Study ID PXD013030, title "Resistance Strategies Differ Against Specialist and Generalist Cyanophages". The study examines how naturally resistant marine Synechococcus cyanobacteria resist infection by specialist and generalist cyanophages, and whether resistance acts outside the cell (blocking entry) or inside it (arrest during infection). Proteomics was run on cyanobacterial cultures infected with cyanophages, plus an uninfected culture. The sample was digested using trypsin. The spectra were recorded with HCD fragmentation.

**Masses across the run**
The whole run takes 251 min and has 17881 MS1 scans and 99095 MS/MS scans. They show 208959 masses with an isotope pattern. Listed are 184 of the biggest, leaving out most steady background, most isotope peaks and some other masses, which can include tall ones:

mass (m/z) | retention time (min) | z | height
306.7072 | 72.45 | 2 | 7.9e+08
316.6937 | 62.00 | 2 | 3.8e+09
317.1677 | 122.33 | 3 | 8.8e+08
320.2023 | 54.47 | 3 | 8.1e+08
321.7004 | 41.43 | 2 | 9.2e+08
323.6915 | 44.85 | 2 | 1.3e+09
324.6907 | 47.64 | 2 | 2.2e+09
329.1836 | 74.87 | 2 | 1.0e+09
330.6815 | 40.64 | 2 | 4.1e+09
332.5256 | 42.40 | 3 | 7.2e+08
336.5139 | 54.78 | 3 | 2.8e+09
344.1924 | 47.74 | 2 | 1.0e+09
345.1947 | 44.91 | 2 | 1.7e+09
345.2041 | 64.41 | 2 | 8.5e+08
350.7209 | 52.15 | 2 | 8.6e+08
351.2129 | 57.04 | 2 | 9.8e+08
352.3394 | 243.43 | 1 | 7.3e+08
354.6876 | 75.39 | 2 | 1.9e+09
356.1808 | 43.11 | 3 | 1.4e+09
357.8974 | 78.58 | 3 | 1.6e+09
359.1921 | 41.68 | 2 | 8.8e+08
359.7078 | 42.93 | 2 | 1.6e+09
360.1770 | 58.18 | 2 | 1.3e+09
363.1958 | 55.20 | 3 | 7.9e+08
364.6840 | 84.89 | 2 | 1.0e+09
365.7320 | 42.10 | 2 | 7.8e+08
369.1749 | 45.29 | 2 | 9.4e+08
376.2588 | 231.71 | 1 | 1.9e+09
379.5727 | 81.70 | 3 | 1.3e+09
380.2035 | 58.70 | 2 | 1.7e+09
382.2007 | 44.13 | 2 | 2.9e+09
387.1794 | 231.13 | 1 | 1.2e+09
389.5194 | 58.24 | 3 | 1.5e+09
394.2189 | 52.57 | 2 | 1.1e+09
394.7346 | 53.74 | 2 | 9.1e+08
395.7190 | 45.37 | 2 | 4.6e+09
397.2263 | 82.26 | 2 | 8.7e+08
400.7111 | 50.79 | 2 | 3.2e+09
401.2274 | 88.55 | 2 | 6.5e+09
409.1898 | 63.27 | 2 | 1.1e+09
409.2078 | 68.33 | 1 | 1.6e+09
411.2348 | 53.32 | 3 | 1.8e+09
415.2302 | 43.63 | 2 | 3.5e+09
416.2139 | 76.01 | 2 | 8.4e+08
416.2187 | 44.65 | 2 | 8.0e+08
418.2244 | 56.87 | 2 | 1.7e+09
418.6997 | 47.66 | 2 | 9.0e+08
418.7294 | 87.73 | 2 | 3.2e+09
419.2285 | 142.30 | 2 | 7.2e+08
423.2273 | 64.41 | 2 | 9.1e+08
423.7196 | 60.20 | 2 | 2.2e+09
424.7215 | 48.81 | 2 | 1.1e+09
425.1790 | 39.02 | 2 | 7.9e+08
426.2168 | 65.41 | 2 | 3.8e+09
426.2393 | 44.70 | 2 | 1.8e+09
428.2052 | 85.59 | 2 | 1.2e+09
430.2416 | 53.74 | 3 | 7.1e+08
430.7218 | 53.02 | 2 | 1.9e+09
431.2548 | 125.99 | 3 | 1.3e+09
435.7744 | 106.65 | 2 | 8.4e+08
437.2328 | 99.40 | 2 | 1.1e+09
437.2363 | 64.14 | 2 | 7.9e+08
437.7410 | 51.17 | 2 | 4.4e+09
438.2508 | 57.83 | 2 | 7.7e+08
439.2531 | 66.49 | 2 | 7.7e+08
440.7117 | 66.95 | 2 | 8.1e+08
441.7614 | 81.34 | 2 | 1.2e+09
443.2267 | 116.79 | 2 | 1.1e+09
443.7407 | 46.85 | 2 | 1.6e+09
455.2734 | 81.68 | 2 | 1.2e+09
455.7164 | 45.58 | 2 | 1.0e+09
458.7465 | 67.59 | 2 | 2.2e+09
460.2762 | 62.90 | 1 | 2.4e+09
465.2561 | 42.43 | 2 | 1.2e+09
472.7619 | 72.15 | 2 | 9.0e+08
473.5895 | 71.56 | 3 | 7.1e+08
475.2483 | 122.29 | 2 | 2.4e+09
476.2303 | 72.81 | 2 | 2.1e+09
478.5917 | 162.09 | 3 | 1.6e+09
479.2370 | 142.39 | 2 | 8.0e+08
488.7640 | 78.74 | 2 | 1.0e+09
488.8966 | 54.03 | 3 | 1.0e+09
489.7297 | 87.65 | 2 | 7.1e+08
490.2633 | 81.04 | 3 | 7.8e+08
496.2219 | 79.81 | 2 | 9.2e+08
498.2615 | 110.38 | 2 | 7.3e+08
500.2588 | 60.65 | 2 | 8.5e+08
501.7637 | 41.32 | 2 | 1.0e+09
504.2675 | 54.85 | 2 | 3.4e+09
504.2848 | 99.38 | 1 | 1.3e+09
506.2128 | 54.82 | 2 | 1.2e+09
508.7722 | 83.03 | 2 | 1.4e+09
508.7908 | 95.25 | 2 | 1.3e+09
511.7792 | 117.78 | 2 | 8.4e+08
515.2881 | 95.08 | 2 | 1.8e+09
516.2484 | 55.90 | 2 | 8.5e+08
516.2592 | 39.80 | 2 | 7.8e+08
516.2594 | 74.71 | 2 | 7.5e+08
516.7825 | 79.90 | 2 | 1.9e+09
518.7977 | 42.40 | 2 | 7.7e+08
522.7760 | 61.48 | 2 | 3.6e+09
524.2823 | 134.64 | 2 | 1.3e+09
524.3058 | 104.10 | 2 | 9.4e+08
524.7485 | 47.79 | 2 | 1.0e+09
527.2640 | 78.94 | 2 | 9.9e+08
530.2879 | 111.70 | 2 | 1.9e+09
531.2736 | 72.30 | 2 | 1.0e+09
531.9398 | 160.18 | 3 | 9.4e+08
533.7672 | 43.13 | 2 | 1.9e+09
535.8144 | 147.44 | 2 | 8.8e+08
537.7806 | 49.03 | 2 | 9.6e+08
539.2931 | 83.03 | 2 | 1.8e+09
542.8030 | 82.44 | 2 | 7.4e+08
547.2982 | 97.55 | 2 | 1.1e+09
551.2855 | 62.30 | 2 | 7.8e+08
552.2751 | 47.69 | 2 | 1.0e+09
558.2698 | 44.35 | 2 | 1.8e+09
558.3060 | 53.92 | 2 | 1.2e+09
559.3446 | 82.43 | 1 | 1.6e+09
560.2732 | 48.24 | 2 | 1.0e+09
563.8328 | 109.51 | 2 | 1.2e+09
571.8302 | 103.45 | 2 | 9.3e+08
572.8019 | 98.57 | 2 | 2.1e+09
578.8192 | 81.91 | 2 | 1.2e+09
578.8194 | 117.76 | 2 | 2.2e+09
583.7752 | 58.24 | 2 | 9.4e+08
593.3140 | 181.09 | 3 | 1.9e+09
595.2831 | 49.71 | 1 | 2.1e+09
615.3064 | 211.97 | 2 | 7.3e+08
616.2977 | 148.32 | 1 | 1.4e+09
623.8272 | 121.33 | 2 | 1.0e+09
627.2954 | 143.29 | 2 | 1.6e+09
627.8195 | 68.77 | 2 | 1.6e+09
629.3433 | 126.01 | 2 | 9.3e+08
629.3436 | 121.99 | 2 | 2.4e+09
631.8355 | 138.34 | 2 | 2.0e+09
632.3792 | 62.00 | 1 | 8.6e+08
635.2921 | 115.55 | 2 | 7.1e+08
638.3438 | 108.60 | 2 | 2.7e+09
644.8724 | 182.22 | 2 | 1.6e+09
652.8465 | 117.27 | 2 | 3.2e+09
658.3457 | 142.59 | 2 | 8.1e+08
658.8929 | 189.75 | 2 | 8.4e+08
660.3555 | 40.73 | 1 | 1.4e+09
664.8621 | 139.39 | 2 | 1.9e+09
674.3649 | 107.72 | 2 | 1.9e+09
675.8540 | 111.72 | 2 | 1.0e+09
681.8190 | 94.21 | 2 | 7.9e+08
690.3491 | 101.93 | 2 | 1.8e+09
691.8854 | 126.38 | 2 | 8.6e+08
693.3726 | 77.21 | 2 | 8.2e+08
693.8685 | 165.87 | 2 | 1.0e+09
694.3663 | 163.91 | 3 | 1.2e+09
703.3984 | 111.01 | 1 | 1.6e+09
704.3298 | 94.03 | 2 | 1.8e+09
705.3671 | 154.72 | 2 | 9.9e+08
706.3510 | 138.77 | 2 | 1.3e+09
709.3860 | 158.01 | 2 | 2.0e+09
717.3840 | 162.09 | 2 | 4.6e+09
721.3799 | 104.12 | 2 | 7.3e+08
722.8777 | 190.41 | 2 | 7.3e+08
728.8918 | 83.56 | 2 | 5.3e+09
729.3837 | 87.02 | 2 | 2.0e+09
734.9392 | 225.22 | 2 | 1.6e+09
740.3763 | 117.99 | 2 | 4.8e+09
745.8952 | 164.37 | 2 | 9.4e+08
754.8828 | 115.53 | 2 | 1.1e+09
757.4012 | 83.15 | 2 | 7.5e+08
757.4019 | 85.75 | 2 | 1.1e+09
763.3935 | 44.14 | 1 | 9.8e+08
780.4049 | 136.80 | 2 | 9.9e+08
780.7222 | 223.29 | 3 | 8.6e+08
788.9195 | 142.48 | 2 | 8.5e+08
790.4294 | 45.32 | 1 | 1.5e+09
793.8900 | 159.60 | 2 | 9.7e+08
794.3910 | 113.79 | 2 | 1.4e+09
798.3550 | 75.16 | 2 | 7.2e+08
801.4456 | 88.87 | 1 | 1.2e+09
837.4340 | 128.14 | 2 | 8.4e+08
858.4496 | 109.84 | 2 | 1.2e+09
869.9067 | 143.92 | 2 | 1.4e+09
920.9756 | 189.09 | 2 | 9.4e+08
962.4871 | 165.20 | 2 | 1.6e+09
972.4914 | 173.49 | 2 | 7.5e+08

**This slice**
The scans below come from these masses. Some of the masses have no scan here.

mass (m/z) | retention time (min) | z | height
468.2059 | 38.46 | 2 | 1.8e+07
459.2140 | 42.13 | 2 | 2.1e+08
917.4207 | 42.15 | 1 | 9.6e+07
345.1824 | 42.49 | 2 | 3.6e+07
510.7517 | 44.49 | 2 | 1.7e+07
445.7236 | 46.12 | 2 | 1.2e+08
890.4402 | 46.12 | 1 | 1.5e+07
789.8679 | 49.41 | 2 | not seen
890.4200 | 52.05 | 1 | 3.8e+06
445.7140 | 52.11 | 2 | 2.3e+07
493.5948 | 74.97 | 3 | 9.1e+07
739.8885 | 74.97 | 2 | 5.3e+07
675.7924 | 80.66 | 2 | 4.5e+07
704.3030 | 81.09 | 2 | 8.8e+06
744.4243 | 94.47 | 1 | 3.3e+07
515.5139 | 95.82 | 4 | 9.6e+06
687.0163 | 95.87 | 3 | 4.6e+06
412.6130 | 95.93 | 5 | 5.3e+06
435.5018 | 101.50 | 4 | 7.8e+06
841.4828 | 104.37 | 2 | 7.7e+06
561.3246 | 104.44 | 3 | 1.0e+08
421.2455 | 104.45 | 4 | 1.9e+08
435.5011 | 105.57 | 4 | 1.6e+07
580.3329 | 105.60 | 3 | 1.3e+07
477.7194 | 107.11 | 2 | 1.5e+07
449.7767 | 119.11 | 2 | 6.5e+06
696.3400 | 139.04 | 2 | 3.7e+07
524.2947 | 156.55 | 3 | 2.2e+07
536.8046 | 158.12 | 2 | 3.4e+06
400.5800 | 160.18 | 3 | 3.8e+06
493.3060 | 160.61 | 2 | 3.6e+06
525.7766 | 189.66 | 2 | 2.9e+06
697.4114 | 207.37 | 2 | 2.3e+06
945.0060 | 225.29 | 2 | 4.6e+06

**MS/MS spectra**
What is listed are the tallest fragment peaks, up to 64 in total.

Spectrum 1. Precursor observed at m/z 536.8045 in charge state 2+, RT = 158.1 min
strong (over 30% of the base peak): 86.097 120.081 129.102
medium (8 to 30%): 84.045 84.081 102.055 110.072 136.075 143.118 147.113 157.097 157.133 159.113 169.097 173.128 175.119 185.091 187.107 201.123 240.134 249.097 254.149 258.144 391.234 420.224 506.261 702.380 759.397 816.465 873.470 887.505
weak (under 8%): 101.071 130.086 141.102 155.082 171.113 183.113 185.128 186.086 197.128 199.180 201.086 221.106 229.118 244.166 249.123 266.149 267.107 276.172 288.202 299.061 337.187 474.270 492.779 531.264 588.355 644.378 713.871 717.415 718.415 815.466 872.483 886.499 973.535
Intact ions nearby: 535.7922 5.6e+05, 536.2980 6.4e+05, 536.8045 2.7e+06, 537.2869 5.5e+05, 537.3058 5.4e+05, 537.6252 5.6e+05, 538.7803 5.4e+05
Candidate: VSALPVDPFK (prob. 0.99)
Explained peaks:
- 84.081: K-NH3 immonium
- 86.097: L/I immonium
- 120.081: F immonium
- 129.102: y1-H2O
- 130.086: y1-NH3
- 147.113: y1
- 157.133: int AL-CO
- 159.113: a2
- 169.097: b2-H2O
- 185.128: int AL
- 187.107: b2
- 197.128: int PV
- 240.134: b3-H2O
- 258.144: b3
- 276.172: y2-H2O
- 391.234: y3
- 506.261: y4
- 702.380: y6
- 815.466: y7
- 886.499: y8
- 973.535: y9

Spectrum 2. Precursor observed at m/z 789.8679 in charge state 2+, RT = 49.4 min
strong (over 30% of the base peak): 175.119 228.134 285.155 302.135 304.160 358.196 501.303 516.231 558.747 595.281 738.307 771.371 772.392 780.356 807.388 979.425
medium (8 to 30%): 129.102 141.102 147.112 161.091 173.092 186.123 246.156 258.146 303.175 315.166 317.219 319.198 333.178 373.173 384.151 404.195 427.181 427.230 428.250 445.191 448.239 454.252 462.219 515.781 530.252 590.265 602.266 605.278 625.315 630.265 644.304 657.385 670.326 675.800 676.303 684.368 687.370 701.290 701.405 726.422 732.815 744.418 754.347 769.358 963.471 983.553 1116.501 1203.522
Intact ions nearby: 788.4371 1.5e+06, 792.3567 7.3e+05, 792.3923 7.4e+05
Candidate: LNFSHGDHSEHAAR at M+1 (prob. 0.99)
Explained peaks:
- 175.119: y1
- 228.134: b2
- 246.156: y2
- 404.195: y7^2
- 454.252: y4
- 558.747: y10^2
- 602.266: y11^2
- 670.326: y6
- 675.800: y12^2
- 676.303: y12^2 isotope
- 732.815: y13^2
- 780.356: p-H2O^2
- 807.388: y7
- 979.425: y9
- 1116.501: y10
- 1203.522: y11

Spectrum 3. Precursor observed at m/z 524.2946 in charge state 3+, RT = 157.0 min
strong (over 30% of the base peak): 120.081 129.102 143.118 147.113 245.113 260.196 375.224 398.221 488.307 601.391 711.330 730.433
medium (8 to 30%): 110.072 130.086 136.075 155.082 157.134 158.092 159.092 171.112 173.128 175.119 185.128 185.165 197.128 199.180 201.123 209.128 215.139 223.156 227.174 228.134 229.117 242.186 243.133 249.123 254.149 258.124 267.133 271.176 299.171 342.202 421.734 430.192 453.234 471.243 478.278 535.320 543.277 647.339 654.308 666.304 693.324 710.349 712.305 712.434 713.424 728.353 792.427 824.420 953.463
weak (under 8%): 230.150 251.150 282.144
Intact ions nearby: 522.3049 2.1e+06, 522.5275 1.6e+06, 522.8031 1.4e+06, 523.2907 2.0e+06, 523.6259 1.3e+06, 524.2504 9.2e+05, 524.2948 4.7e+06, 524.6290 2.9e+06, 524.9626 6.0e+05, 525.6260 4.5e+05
Candidate: (cam)-QIKDEGIELIDLK (prob. 0.25); alternatively QIK(cam)DEGIELIDLK (prob. 0.05); alternatively another sequence or form (prob. 0.70)
The peaks do not settle the modification site.
Explained peaks (first sequence):
- 129.102: y1-H2O
- 130.086: y1-NH3
- 143.118: int GI-CO
- 147.113: y1
- 158.092: a1
- 171.112: int GI
- 199.180: int LI-CO
- 201.123: int ID-CO
- 215.139: int IE-CO
- 227.174: int LI
- 229.117: int ID
- 242.186: y2-H2O
- 243.133: int IE
- 260.196: y2
- 271.176: a2
- 282.144: b2-NH3
- 299.171: b2
- 342.202: int LID
- 375.224: y3
- 430.192: int KDEG
- 471.243: int ELID
- 488.307: y4
- 601.391: y5
- 647.339: b11-H2O^2
- 654.308: b5-NH3
- 710.349: b6-H2O
- 711.330: b6-NH3
- 728.353: b6
- 730.433: y6
- 824.420: b7-NH3
- 953.463: b8-NH3

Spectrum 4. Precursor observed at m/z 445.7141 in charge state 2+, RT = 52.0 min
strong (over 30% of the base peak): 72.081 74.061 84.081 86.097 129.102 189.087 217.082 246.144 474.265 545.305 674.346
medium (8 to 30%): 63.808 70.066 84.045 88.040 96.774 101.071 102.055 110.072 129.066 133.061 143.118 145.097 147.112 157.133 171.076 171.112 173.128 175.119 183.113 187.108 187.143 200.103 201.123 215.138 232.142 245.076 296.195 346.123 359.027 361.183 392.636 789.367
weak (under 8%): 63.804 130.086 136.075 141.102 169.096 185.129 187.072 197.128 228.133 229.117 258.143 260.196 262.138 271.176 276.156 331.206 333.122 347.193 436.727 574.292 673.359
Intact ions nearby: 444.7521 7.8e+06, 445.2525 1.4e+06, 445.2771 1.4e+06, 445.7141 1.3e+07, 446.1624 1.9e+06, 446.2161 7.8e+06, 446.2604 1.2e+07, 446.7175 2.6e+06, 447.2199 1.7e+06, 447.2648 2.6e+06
Candidate: TDEALEGR (prob. 0.99)
Explained peaks:
- 74.061: a1
- 84.045: E-H2O immonium
- 86.097: L/I immonium
- 88.040: D immonium
- 102.055: E immonium
- 157.133: int AL-CO
- 175.119: y1
- 185.129: int AL
- 187.072: int EG
- 189.087: a2
- 217.082: b2
- 232.142: y2
- 245.076: int DE
- 346.123: b3
- 361.183: y3
- 474.265: y4
- 545.305: y5
- 674.346: y6
- 789.367: y7

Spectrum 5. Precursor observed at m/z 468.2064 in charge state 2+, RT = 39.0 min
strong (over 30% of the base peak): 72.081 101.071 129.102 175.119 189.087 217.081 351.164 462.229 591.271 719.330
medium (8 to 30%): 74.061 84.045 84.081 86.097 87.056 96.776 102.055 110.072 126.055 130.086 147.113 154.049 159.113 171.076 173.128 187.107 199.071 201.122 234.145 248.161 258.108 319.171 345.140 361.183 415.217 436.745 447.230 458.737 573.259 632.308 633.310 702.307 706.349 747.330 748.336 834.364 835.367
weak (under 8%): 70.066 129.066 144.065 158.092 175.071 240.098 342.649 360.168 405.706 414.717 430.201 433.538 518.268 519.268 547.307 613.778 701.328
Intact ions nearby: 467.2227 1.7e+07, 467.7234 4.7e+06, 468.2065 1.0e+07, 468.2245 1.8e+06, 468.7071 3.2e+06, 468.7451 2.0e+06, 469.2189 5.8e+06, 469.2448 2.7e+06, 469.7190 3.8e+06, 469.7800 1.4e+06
Candidate: SEQETGER (prob. 0.99)
Explained peaks:
- 74.061: T immonium
- 84.045: E-H2O immonium
- 101.071: Q immonium
- 102.055: E immonium
- 158.092: y1-NH3
- 175.119: y1
- 189.087: a2
- 199.071: b2-H2O
- 217.081: b2
- 345.140: b3
- 351.164: y6-H2O^2
- 360.168: y6^2
- 361.183: y3
- 462.229: y4
- 573.259: y5-H2O
- 591.271: y5
- 702.307: y6-NH3
- 719.330: y6

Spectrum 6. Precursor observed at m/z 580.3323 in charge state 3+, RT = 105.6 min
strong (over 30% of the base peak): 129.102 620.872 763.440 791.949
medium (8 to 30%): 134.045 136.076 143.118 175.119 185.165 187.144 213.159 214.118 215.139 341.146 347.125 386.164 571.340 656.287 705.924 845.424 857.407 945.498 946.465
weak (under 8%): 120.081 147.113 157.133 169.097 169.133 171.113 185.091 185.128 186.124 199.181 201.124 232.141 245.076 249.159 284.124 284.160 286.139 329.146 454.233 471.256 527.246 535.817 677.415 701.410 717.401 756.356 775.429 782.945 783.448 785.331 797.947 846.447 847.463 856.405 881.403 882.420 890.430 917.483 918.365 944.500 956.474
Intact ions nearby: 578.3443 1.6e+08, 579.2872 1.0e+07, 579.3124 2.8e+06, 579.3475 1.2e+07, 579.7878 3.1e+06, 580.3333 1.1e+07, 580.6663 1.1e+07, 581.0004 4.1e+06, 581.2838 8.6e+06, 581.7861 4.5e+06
Candidate: (cam)-VGDGLVAAHIIARPHR (prob. 0.85); alternatively another sequence or form (prob. 0.15)
Explained peaks:
- 129.102: a1
- 143.118: int GL-CO
- 157.133: int IA-CO
- 171.113: int GL
- 175.119: y1
- 185.128: int IA
- 185.165: int LV-CO
- 186.124: a2
- 213.159: int LV
- 214.118: b2
- 286.139: int DGL
- 329.146: b3
- 386.164: b4
- 535.817: y9^2
- 571.340: y10^2
- 620.872: y11^2
- 677.415: y12^2
- 705.924: y13^2
- 763.440: y14^2
- 782.945: b15^2
- 783.448: b15^2 isotope
- 791.949: y15^2

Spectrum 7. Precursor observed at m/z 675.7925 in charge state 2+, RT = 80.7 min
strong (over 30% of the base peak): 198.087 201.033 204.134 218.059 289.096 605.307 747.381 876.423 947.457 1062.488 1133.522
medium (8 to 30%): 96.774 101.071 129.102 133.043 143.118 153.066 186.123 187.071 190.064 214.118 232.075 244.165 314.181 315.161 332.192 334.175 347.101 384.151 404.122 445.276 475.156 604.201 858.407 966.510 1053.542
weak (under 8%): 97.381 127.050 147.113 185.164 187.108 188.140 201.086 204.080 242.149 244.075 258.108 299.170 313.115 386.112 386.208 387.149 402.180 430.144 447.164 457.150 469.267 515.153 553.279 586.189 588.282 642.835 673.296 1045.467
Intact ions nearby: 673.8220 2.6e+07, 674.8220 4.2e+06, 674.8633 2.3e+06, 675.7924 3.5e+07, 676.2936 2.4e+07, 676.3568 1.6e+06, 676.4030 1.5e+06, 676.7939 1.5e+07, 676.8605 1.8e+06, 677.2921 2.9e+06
Candidate: GC(cam)ADAEAAC(cam)LQGK (prob. 0.99)
Explained peaks:
- 101.071: Q immonium
- 129.102: y1-H2O
- 133.043: C(cam) immonium
- 147.113: y1
- 186.123: y2-H2O
- 187.071: int AD
- 187.108: y2-NH3
- 190.064: a2
- 201.086: int AE
- 204.080: int C(cam)A-CO
- 204.134: y2
- 218.059: b2
- 232.075: int C(cam)A
- 242.149: int LQ
- 258.108: int ADA
- 289.096: b3
- 299.170: int LQG
- 314.181: y3-H2O
- 332.192: y3
- 347.101: int C(cam)AD
- 386.112: b4-H2O
- 387.149: int ADAE
- 402.180: int C(cam)LQ
- 404.122: b4
- 445.276: y4
- 447.164: a5
- 457.150: b5-H2O
- 475.156: b5
- 586.189: b6-H2O
- 588.282: y5-NH3
- 604.201: b6
- 605.307: y5
- 747.381: y7
- 858.407: y8-H2O
- 876.423: y8
- 947.457: y9
- 1045.467: y10-NH3
- 1062.488: y10
- 1133.522: y11

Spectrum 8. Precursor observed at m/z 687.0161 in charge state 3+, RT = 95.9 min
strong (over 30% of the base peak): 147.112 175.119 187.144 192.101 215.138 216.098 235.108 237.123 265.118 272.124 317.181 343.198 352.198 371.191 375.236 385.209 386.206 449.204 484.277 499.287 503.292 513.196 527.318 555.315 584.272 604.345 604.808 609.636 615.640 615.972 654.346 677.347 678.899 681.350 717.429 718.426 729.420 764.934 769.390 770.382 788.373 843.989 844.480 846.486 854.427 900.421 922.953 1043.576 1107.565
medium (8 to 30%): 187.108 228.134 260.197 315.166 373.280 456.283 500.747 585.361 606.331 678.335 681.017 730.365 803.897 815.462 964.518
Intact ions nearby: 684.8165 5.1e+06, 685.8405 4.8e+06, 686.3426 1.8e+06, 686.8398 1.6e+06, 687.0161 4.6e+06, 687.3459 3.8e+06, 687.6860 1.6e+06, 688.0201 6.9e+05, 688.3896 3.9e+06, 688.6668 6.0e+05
Candidate: TIHTFHTEGAGGGHAPDIIK (prob. 0.90)
Explained peaks:
- 147.112: y1
- 187.144: y3^2
- 215.138: b2
- 260.197: y2
- 352.198: b3
- 373.280: y3
- 585.361: y5
- 615.640: y18^3
- 615.972: y18^3 isotope
- 681.017: p-H2O^3
- 681.350: p-H2O^3 isotope
- 730.365: y15^2
- 803.897: y16^2
- 854.427: y17^2
- 900.421: b18^2
- 922.953: y18^2
- 964.518: y10

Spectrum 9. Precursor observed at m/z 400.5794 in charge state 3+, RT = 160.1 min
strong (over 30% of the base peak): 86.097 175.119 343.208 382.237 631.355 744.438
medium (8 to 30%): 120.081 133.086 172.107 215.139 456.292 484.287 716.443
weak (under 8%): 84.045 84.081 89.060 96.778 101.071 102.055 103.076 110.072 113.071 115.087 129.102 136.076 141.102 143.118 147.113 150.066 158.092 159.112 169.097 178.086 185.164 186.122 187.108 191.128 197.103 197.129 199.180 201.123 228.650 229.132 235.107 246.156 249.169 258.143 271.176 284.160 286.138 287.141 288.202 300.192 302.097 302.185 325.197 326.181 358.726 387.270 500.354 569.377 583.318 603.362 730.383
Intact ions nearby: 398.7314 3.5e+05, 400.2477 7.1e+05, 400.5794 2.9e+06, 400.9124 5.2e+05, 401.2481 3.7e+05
Candidate: VRLDFIIPAR (prob. 0.99)
Explained peaks:
- 86.097: L/I immonium
- 120.081: b2-NH3^2
- 141.102: int PA-CO
- 158.092: y1-NH3
- 169.097: int PA
- 172.107: y3^2
- 175.119: y1
- 228.650: y4^2
- 229.132: y2-NH3
- 246.156: y2
- 325.197: y3-H2O
- 326.181: y3-NH3
- 343.208: y3
- 358.726: y6^2
- 456.292: y4
- 484.287: b4
- 569.377: y5
- 603.362: a5
- 631.355: b5
- 716.443: y6
- 744.438: b6

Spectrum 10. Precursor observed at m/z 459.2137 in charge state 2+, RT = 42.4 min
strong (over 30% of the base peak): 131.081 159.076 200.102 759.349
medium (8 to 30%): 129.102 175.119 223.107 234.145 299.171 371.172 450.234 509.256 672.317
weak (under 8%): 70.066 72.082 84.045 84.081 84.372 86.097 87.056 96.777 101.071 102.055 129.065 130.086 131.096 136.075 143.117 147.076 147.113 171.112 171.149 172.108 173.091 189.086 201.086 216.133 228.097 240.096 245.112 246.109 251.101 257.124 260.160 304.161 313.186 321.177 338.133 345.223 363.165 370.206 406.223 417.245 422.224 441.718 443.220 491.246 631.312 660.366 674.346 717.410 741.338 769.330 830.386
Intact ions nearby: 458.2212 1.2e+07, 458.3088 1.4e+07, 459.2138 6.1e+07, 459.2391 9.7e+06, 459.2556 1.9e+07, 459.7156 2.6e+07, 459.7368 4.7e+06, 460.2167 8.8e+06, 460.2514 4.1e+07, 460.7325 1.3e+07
Candidate: SASYSTSSK (prob. 0.99)
Explained peaks:
- 84.081: K-NH3 immonium
- 129.102: y1-H2O
- 130.086: y1-NH3
- 131.081: a2
- 136.075: Y immonium
- 147.113: y1
- 159.076: b2
- 189.086: int ST
- 216.133: y2-H2O
- 223.107: int SY-CO
- 228.097: b3-H2O
- 234.145: y2
- 246.109: b3
- 251.101: int SY
- 321.177: y3
- 338.133: int SYS
- 371.172: y7-H2O^2
- 422.224: y4
- 491.246: y5-H2O
- 509.256: y5
- 672.317: y6
- 741.338: y7-H2O
- 759.349: y7
- 830.386: y8

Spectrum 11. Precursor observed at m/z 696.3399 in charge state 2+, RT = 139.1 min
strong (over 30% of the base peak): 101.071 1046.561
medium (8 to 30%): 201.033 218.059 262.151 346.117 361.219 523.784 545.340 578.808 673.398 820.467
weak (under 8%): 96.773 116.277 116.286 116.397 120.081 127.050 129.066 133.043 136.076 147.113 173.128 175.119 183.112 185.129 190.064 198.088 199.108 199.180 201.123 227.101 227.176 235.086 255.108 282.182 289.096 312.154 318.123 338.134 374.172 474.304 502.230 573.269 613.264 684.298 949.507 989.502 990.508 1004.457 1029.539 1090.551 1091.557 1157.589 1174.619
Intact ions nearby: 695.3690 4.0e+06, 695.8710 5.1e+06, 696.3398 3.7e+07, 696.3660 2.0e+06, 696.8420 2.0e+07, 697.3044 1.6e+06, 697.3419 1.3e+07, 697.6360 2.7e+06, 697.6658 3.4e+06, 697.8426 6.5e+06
Candidate: GC(cam)QPEFQALVSR (prob. 0.99)
Explained peaks:
- 101.071: Q immonium
- 120.081: F immonium
- 133.043: C(cam) immonium
- 175.119: y1
- 185.129: int AL
- 190.064: a2
- 199.108: int PE-CO
- 218.059: b2
- 227.101: int PE
- 262.151: y2
- 289.096: int C(cam)Q
- 318.123: a3
- 346.117: b3
- 361.219: y3
- 374.172: int PEF
- 474.304: y4
- 502.230: int QPEF
- 523.784: y9^2
- 545.340: y5
- 573.269: int PEFQA
- 578.808: y10-H2O^2
- 673.398: y6
- 820.467: y7
- 949.507: y8
- 1029.539: y9-NH3
- 1046.561: y9
- 1157.589: y10-NH3
- 1174.619: y10

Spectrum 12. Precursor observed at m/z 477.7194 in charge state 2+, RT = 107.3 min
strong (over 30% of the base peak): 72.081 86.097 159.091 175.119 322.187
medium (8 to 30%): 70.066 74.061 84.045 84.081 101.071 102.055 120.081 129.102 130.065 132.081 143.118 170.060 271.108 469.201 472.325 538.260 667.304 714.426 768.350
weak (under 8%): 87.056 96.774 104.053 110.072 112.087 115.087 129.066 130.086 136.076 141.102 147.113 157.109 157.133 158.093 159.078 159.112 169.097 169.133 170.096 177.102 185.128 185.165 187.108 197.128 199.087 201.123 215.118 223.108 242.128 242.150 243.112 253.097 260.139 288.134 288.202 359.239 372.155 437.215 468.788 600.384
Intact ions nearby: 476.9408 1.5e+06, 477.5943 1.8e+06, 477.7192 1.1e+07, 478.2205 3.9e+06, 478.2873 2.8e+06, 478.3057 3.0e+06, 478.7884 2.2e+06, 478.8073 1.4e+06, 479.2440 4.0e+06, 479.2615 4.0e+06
Candidate: WTETDFR (prob. 0.99)
Explained peaks:
- 74.061: T immonium
- 84.045: E-H2O immonium
- 102.055: E immonium
- 112.087: R-NH3 immonium
- 120.081: F immonium
- 157.109: y1-H2O
- 158.093: y1-NH3
- 159.091: W immonium
- 175.119: y1
- 260.139: a2
- 288.134: b2
- 322.187: y2
- 437.215: y3
- 469.201: p-NH3^2
- 538.260: y4
- 667.304: y5
- 768.350: y6

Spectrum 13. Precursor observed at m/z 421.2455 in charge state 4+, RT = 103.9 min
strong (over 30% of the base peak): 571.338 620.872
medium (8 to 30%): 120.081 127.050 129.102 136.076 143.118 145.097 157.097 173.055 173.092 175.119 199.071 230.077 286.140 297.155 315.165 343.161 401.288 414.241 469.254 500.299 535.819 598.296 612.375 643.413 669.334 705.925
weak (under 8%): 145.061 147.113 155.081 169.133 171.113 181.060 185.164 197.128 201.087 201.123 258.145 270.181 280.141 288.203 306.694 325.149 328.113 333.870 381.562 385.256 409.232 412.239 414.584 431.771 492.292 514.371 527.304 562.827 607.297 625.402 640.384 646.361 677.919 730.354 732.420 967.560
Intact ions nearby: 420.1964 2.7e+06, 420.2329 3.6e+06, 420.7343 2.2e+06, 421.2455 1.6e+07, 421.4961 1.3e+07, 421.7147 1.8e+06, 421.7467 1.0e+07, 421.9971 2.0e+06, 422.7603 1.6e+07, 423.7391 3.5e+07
Relative to scan 6, the neutral mass is about 57.02 Da lighter. Recurring here: scan 6's y1, y9^2, y10^2, y11^2 and y13^2. Shifted by that mass: scan 6's b2 to 157.097.
Candidate: VGDGLVAAHIIARPHR (prob. 0.99)
Explained peaks:
- 129.102: a2
- 143.118: int GL-CO
- 145.061: int GD-CO
- 157.097: b2
- 171.113: int GL
- 173.055: int GD
- 175.119: y1
- 230.077: int GDG
- 270.181: int GLV
- 280.141: int AAH
- 286.140: int DGL
- 333.870: y8^3
- 343.161: int GDGL
- 409.232: y3
- 431.771: y7^2
- 500.299: y8^2
- 527.304: y9-NH3^2
- 535.819: y9^2
- 562.827: y10-NH3^2
- 571.338: y10^2
- 620.872: y11^2
- 705.925: y13^2
- 732.420: y6-NH3

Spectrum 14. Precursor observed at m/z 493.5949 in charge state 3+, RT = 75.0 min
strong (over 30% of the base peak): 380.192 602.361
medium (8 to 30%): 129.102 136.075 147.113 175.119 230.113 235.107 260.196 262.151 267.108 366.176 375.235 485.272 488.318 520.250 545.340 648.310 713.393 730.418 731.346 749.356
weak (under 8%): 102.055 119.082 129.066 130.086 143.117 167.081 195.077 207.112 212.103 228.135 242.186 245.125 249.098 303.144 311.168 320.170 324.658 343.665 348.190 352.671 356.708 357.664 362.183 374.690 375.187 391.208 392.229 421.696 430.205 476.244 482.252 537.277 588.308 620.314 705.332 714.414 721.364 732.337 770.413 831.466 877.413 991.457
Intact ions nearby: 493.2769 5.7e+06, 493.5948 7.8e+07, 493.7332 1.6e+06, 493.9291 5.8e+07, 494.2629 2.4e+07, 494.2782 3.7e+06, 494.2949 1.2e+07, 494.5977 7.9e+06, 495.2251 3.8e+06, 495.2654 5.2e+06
Candidate: YRAEQTQGGLISR (prob. 0.99)
Explained peaks:
- 102.055: E immonium
- 136.075: Y immonium
- 175.119: y1
- 212.103: int QT-H2O
- 228.135: int GGL
- 230.113: int QT
- 245.125: y2-NH3
- 262.151: y2
- 303.144: b2-NH3
- 320.170: b2
- 324.658: b5^2
- 356.708: y7-H2O^2
- 366.176: b6-H2O^2
- 375.235: y3
- 391.208: b3
- 430.205: b7-H2O^2
- 488.318: y4
- 520.250: b4
- 545.340: y5
- 602.361: y6
- 620.314: a5
- 648.310: b5
- 713.393: y7-NH3
- 721.364: a6
- 730.418: y7
- 731.346: b6-H2O
- 732.337: b6-NH3
- 749.356: b6
- 831.466: y8
- 877.413: b7
- 991.457: b9

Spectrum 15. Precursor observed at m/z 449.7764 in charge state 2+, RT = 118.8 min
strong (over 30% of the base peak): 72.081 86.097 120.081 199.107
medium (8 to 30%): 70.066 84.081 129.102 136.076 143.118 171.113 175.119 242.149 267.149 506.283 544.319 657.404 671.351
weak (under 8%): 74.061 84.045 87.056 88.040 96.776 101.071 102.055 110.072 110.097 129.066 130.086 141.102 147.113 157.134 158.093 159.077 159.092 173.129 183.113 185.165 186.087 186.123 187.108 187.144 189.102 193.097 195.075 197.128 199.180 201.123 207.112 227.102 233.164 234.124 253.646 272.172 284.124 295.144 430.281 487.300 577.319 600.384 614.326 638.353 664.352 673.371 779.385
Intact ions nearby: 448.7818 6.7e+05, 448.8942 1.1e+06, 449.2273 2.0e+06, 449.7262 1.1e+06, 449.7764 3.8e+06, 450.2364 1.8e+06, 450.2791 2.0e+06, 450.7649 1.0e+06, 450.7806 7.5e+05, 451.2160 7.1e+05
Candidate: GALLGVNVR (prob. 0.75); alternatively another sequence or form (prob. 0.25)
Explained peaks:
- 72.081: V immonium
- 86.097: L/I immonium
- 87.056: N immonium
- 101.071: a2
- 129.066: b2
- 158.093: y1-NH3
- 175.119: y1
- 242.149: b3
- 487.300: y4
- 544.319: y5
- 657.404: y6

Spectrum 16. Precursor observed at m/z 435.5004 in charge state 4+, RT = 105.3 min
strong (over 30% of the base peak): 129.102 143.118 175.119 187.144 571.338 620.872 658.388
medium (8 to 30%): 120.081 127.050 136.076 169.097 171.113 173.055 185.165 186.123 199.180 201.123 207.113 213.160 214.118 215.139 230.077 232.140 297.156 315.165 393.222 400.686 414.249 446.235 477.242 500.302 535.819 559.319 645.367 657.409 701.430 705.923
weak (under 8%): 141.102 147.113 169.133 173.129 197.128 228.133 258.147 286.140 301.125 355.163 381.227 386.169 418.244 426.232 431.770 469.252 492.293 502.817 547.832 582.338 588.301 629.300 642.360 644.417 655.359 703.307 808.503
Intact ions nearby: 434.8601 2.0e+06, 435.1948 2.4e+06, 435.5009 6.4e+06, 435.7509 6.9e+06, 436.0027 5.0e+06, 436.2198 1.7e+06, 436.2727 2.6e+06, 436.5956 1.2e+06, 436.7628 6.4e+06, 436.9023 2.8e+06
Same neutral mass as scan 6, in a different charge state and at about the same time. The peaks in common include scan 6's b2, b4, y1, y9^2, y10^2, y11^2 and y13^2.
Candidate: (cam)-VGDGLVAAHIIARPHR (prob. 0.65); alternatively another sequence or form (prob. 0.35)
Explained peaks:
- 129.102: a1
- 143.118: int GL-CO
- 171.113: int GL
- 173.055: int GD
- 175.119: y1
- 185.165: int LV-CO
- 186.123: a2
- 213.160: int LV
- 214.118: b2
- 230.077: int GDG
- 286.140: int DGL
- 381.227: y10^3
- 386.169: b4
- 393.222: int AAHI
- 414.249: y11^3
- 431.770: y7^2
- 500.302: y8^2
- 535.819: y9^2
- 571.338: y10^2
- 620.872: y11^2
- 705.923: y13^2

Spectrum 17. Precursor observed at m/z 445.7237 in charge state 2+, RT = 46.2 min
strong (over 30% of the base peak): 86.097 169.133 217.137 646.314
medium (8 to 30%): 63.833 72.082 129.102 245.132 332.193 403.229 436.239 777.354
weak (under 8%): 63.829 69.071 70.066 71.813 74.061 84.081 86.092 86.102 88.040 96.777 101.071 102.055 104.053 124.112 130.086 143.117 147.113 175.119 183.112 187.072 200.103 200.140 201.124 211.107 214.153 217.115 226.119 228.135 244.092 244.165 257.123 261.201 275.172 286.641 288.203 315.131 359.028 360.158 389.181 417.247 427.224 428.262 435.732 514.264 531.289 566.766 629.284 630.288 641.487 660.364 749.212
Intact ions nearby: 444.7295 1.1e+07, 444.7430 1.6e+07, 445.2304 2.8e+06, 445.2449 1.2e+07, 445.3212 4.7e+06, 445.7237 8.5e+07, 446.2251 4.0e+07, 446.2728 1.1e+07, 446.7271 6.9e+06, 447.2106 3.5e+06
Candidate: IMDQAGQK (prob. 0.99)
Explained peaks:
- 84.081: K-NH3 immonium
- 86.097: L/I immonium
- 88.040: D immonium
- 101.071: Q immonium
- 104.053: M immonium
- 129.102: y1-H2O
- 130.086: y1-NH3
- 147.113: y1
- 200.103: int QA
- 217.137: a2
- 244.092: int DQ
- 245.132: b2
- 257.123: int QAG
- 275.172: y2
- 315.131: int DQA
- 332.193: y3
- 360.158: b3
- 389.181: y7^2
- 403.229: y4
- 514.264: y5-NH3
- 531.289: y5
- 629.284: y6-NH3
- 646.314: y6
- 777.354: y7

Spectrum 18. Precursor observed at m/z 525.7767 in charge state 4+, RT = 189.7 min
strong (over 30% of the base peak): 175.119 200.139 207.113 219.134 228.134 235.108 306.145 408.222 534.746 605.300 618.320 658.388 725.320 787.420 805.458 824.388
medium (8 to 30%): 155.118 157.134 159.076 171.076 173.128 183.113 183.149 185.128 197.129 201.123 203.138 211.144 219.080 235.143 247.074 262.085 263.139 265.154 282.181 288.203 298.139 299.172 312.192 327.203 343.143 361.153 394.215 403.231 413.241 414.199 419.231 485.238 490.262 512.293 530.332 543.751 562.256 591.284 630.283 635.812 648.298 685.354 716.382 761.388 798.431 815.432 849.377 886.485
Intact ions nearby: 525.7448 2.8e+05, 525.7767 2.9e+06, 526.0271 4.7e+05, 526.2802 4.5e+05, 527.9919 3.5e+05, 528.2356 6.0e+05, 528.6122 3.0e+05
Candidate: DRHADYVQTLALVGASLDR (prob. 0.85); alternatively another sequence or form (prob. 0.15)
Explained peaks:
- 175.119: y1
- 403.231: y3
- 490.262: y4
- 534.746: b9-H2O^2
- 543.751: b9^2
- 591.284: b10-H2O^2
- 618.320: y6
- 635.812: b11^2
- 761.388: b14-H2O^2

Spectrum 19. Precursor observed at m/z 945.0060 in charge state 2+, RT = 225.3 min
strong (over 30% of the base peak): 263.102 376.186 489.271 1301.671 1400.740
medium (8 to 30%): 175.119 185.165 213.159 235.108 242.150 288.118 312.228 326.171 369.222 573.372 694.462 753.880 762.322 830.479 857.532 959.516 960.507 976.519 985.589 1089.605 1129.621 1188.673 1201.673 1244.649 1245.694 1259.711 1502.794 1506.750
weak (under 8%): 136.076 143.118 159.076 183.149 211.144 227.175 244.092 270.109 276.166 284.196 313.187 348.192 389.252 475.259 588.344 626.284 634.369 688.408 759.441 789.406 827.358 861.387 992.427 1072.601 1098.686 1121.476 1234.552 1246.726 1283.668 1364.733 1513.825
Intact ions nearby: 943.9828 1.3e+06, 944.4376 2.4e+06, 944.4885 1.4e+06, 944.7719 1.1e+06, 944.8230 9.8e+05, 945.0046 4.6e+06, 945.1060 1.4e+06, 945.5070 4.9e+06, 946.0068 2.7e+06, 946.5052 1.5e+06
Candidate: DFLLVGN(deam)GLEAADALITR (prob. 0.99)
Explained peaks:
- 175.119: y1
- 185.165: int LV-CO
- 213.159: int LV
- 227.175: int LL
- 235.108: a2
- 263.102: b2
- 276.166: y2
- 348.192: a3
- 376.186: b3
- 389.252: y3
- 489.271: b4
- 573.372: y5
- 588.344: b5
- 759.441: y7
- 830.479: y8
- 959.516: y9
- 1072.601: y10
- 1129.621: y11
- 1244.649: y12
- 1283.668: y13-H2O
- 1301.671: y13
- 1400.740: y14
- 1513.825: y15

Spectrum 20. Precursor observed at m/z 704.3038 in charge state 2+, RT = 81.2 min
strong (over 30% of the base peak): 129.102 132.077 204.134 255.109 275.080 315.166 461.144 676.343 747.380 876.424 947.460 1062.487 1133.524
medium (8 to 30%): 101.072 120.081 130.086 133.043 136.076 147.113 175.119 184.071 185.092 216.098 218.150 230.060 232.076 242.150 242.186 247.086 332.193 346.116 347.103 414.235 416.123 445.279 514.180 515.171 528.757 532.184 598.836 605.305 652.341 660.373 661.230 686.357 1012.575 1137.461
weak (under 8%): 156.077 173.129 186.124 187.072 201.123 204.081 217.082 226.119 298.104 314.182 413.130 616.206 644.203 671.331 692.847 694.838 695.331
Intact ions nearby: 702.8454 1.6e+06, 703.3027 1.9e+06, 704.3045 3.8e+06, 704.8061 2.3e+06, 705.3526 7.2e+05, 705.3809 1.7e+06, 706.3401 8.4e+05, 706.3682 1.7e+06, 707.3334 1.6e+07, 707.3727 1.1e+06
Relative to scan 7, this peptide measures about 57.02 Da heavier. Shared peaks include scan 7's y3, y4, y5, y7, y8, y9, y10 and y11. Moved by the same mass: scan 7's b2 to 275.080, b3 to 346.116, b4 to 461.144, b5 to 532.184, b6 to 661.230.
Candidate: (cam)-GC(cam)ADAEAAC(cam)LQGK (prob. 0.90)
Explained peaks:
- 101.072: Q immonium
- 129.102: y1-H2O
- 130.086: y1-NH3
- 133.043: C(cam) immonium
- 147.113: y1
- 186.124: y2-H2O
- 187.072: int AD
- 204.081: int C(cam)A-CO
- 204.134: y2
- 232.076: int C(cam)A
- 242.150: int LQ
- 247.086: a2
- 275.080: b2
- 314.182: y3-H2O
- 315.166: y3-NH3
- 332.193: y3
- 346.116: b3
- 347.103: int C(cam)AD
- 445.279: y4
- 461.144: b4
- 532.184: b5
- 605.305: y5
- 661.230: b6
- 676.343: y6
- 747.380: y7
- 876.424: y8
- 947.460: y9
- 1062.487: y10
- 1133.524: y11

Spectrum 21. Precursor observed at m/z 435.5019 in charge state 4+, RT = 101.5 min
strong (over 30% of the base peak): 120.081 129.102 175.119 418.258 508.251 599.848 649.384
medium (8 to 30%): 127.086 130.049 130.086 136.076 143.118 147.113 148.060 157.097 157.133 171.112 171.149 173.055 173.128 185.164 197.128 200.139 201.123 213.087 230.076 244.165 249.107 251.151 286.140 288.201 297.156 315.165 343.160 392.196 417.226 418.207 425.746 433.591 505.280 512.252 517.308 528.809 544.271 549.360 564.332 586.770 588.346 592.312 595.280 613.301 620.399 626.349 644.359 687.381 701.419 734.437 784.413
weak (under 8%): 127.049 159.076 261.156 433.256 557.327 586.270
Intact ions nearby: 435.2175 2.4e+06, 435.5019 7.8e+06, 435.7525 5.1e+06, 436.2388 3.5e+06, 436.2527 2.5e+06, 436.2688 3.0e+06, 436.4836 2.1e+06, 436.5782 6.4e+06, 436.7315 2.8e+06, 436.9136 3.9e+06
Candidate: VGDGLVAAH(cam)IIARPHR (prob. 0.20); alternatively VGDGLVAAHIIARPH(cam)R (prob. 0.15); alternatively another sequence or form (prob. 0.65)
The peaks do not settle the modification site.
Explained peaks (first sequence):
- 129.102: a2
- 157.097: b2
- 175.119: y1
- 230.076: int GDG
- 286.140: int DGL
- 343.160: int GDGL
- 433.256: y11^3
- 433.591: y11^3 isotope
- 528.809: y8^2
- 564.332: y9^2
- 599.848: y10^2
- 649.384: y11^2
- 734.437: y13^2

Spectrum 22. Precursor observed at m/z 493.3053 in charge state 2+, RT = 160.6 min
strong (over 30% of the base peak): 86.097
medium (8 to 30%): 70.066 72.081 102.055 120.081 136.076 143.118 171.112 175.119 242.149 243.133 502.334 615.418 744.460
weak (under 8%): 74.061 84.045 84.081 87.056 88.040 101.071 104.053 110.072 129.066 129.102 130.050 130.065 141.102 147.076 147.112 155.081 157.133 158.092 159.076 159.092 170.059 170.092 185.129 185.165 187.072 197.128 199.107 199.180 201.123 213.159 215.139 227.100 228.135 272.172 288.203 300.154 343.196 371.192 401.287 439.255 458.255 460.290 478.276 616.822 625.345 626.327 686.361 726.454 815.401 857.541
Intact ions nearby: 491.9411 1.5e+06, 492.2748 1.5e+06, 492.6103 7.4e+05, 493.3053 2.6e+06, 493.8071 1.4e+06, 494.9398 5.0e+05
Candidate: AGLEITLIR (prob. 0.99)
Explained peaks:
- 74.061: T immonium
- 84.045: E-H2O immonium
- 86.097: L/I immonium
- 101.071: a2
- 102.055: E immonium
- 129.066: b2
- 143.118: int GL-CO
- 158.092: y1-NH3
- 171.112: int GL
- 175.119: y1
- 197.128: int IT-H2O
- 215.139: int IT
- 242.149: b3
- 243.133: int LE
- 288.203: y2
- 300.154: int GLE
- 343.196: a4
- 371.192: b4
- 401.287: y3
- 502.334: y4
- 615.418: y5
- 726.454: y6-H2O
- 744.460: y6
- 857.541: y7

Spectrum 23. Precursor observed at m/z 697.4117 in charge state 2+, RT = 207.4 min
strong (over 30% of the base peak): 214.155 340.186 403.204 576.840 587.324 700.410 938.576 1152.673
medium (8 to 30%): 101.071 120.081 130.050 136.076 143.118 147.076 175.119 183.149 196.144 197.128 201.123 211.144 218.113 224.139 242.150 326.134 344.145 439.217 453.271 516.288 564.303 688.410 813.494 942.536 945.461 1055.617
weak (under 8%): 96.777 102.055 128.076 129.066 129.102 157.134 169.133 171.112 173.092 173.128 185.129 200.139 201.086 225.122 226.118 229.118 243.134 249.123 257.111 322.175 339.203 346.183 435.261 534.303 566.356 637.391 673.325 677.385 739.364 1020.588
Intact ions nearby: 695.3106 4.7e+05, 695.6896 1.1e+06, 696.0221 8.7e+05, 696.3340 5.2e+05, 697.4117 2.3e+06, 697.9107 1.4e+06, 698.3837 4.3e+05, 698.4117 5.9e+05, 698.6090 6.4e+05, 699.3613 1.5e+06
Candidate: QLPLELLALGGNR (prob. 0.99)
Explained peaks:
- 101.071: a1
- 102.055: E immonium
- 143.118: int LG-CO
- 157.134: int LA-CO
- 171.112: int LG
- 175.119: y1
- 183.149: int LP-CO
- 185.129: int LA
- 211.144: int LP
- 214.155: a2
- 224.139: b2-H2O
- 225.122: b2-NH3
- 242.150: b2
- 243.134: int LE
- 322.175: b3-NH3
- 339.203: b3
- 340.186: int PLE
- 346.183: y3
- 403.204: y4
- 435.261: b4-NH3
- 453.271: int LPLE
- 516.288: y5
- 564.303: b5-NH3
- 566.356: int PLELL
- 576.840: y11^2
- 587.324: y6
- 637.391: int PLELLA
- 677.385: b6-NH3
- 688.410: p-H2O^2
- 700.410: y7
- 813.494: y8
- 942.536: y9
- 1055.617: y10
- 1152.673: y11

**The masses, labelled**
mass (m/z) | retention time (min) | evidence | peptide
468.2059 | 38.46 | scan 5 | SEQETGER
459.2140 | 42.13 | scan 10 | SASYSTSSK
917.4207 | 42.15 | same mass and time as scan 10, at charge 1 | SASYSTSSK
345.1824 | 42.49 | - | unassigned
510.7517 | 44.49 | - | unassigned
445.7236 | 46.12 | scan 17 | IMDQAGQK
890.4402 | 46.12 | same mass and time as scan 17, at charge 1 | IMDQAGQK
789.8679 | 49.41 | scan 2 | LNFSHGDHSEHAAR at M+1
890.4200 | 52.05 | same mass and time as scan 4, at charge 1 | TDEALEGR
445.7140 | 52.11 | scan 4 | TDEALEGR
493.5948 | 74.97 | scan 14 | YRAEQTQGGLISR
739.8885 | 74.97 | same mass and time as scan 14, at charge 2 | YRAEQTQGGLISR
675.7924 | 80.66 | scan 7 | GC(cam)ADAEAAC(cam)LQGK
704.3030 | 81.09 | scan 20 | (cam)-GC(cam)ADAEAAC(cam)LQGK
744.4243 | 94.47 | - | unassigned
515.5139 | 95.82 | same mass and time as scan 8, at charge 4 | TIHTFHTEGAGGGHAPDIIK
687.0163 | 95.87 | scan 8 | TIHTFHTEGAGGGHAPDIIK
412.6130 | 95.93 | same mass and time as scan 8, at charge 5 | TIHTFHTEGAGGGHAPDIIK
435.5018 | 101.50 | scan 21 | VGDGLVAAH(cam)IIARPHR (only a guess)
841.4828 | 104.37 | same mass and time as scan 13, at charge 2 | VGDGLVAAHIIARPHR
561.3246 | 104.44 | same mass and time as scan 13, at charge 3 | VGDGLVAAHIIARPHR
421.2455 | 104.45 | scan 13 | VGDGLVAAHIIARPHR
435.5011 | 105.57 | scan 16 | (cam)-VGDGLVAAHIIARPHR (uncertain)
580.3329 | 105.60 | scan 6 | (cam)-VGDGLVAAHIIARPHR
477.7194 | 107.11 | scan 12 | WTETDFR
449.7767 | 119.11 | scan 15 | GALLGVNVR (uncertain)
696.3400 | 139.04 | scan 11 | GC(cam)QPEFQALVSR
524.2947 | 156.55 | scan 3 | (cam)-QIKDEGIELIDLK (only a guess)
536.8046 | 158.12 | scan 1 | VSALPVDPFK
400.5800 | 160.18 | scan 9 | VRLDFIIPAR
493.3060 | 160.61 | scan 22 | AGLEITLIR
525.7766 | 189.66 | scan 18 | DRHADYVQTLALVGASLDR
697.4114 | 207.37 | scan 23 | QLPLELLALGGNR
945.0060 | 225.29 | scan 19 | DFLLVGN(deam)GLEAADALITR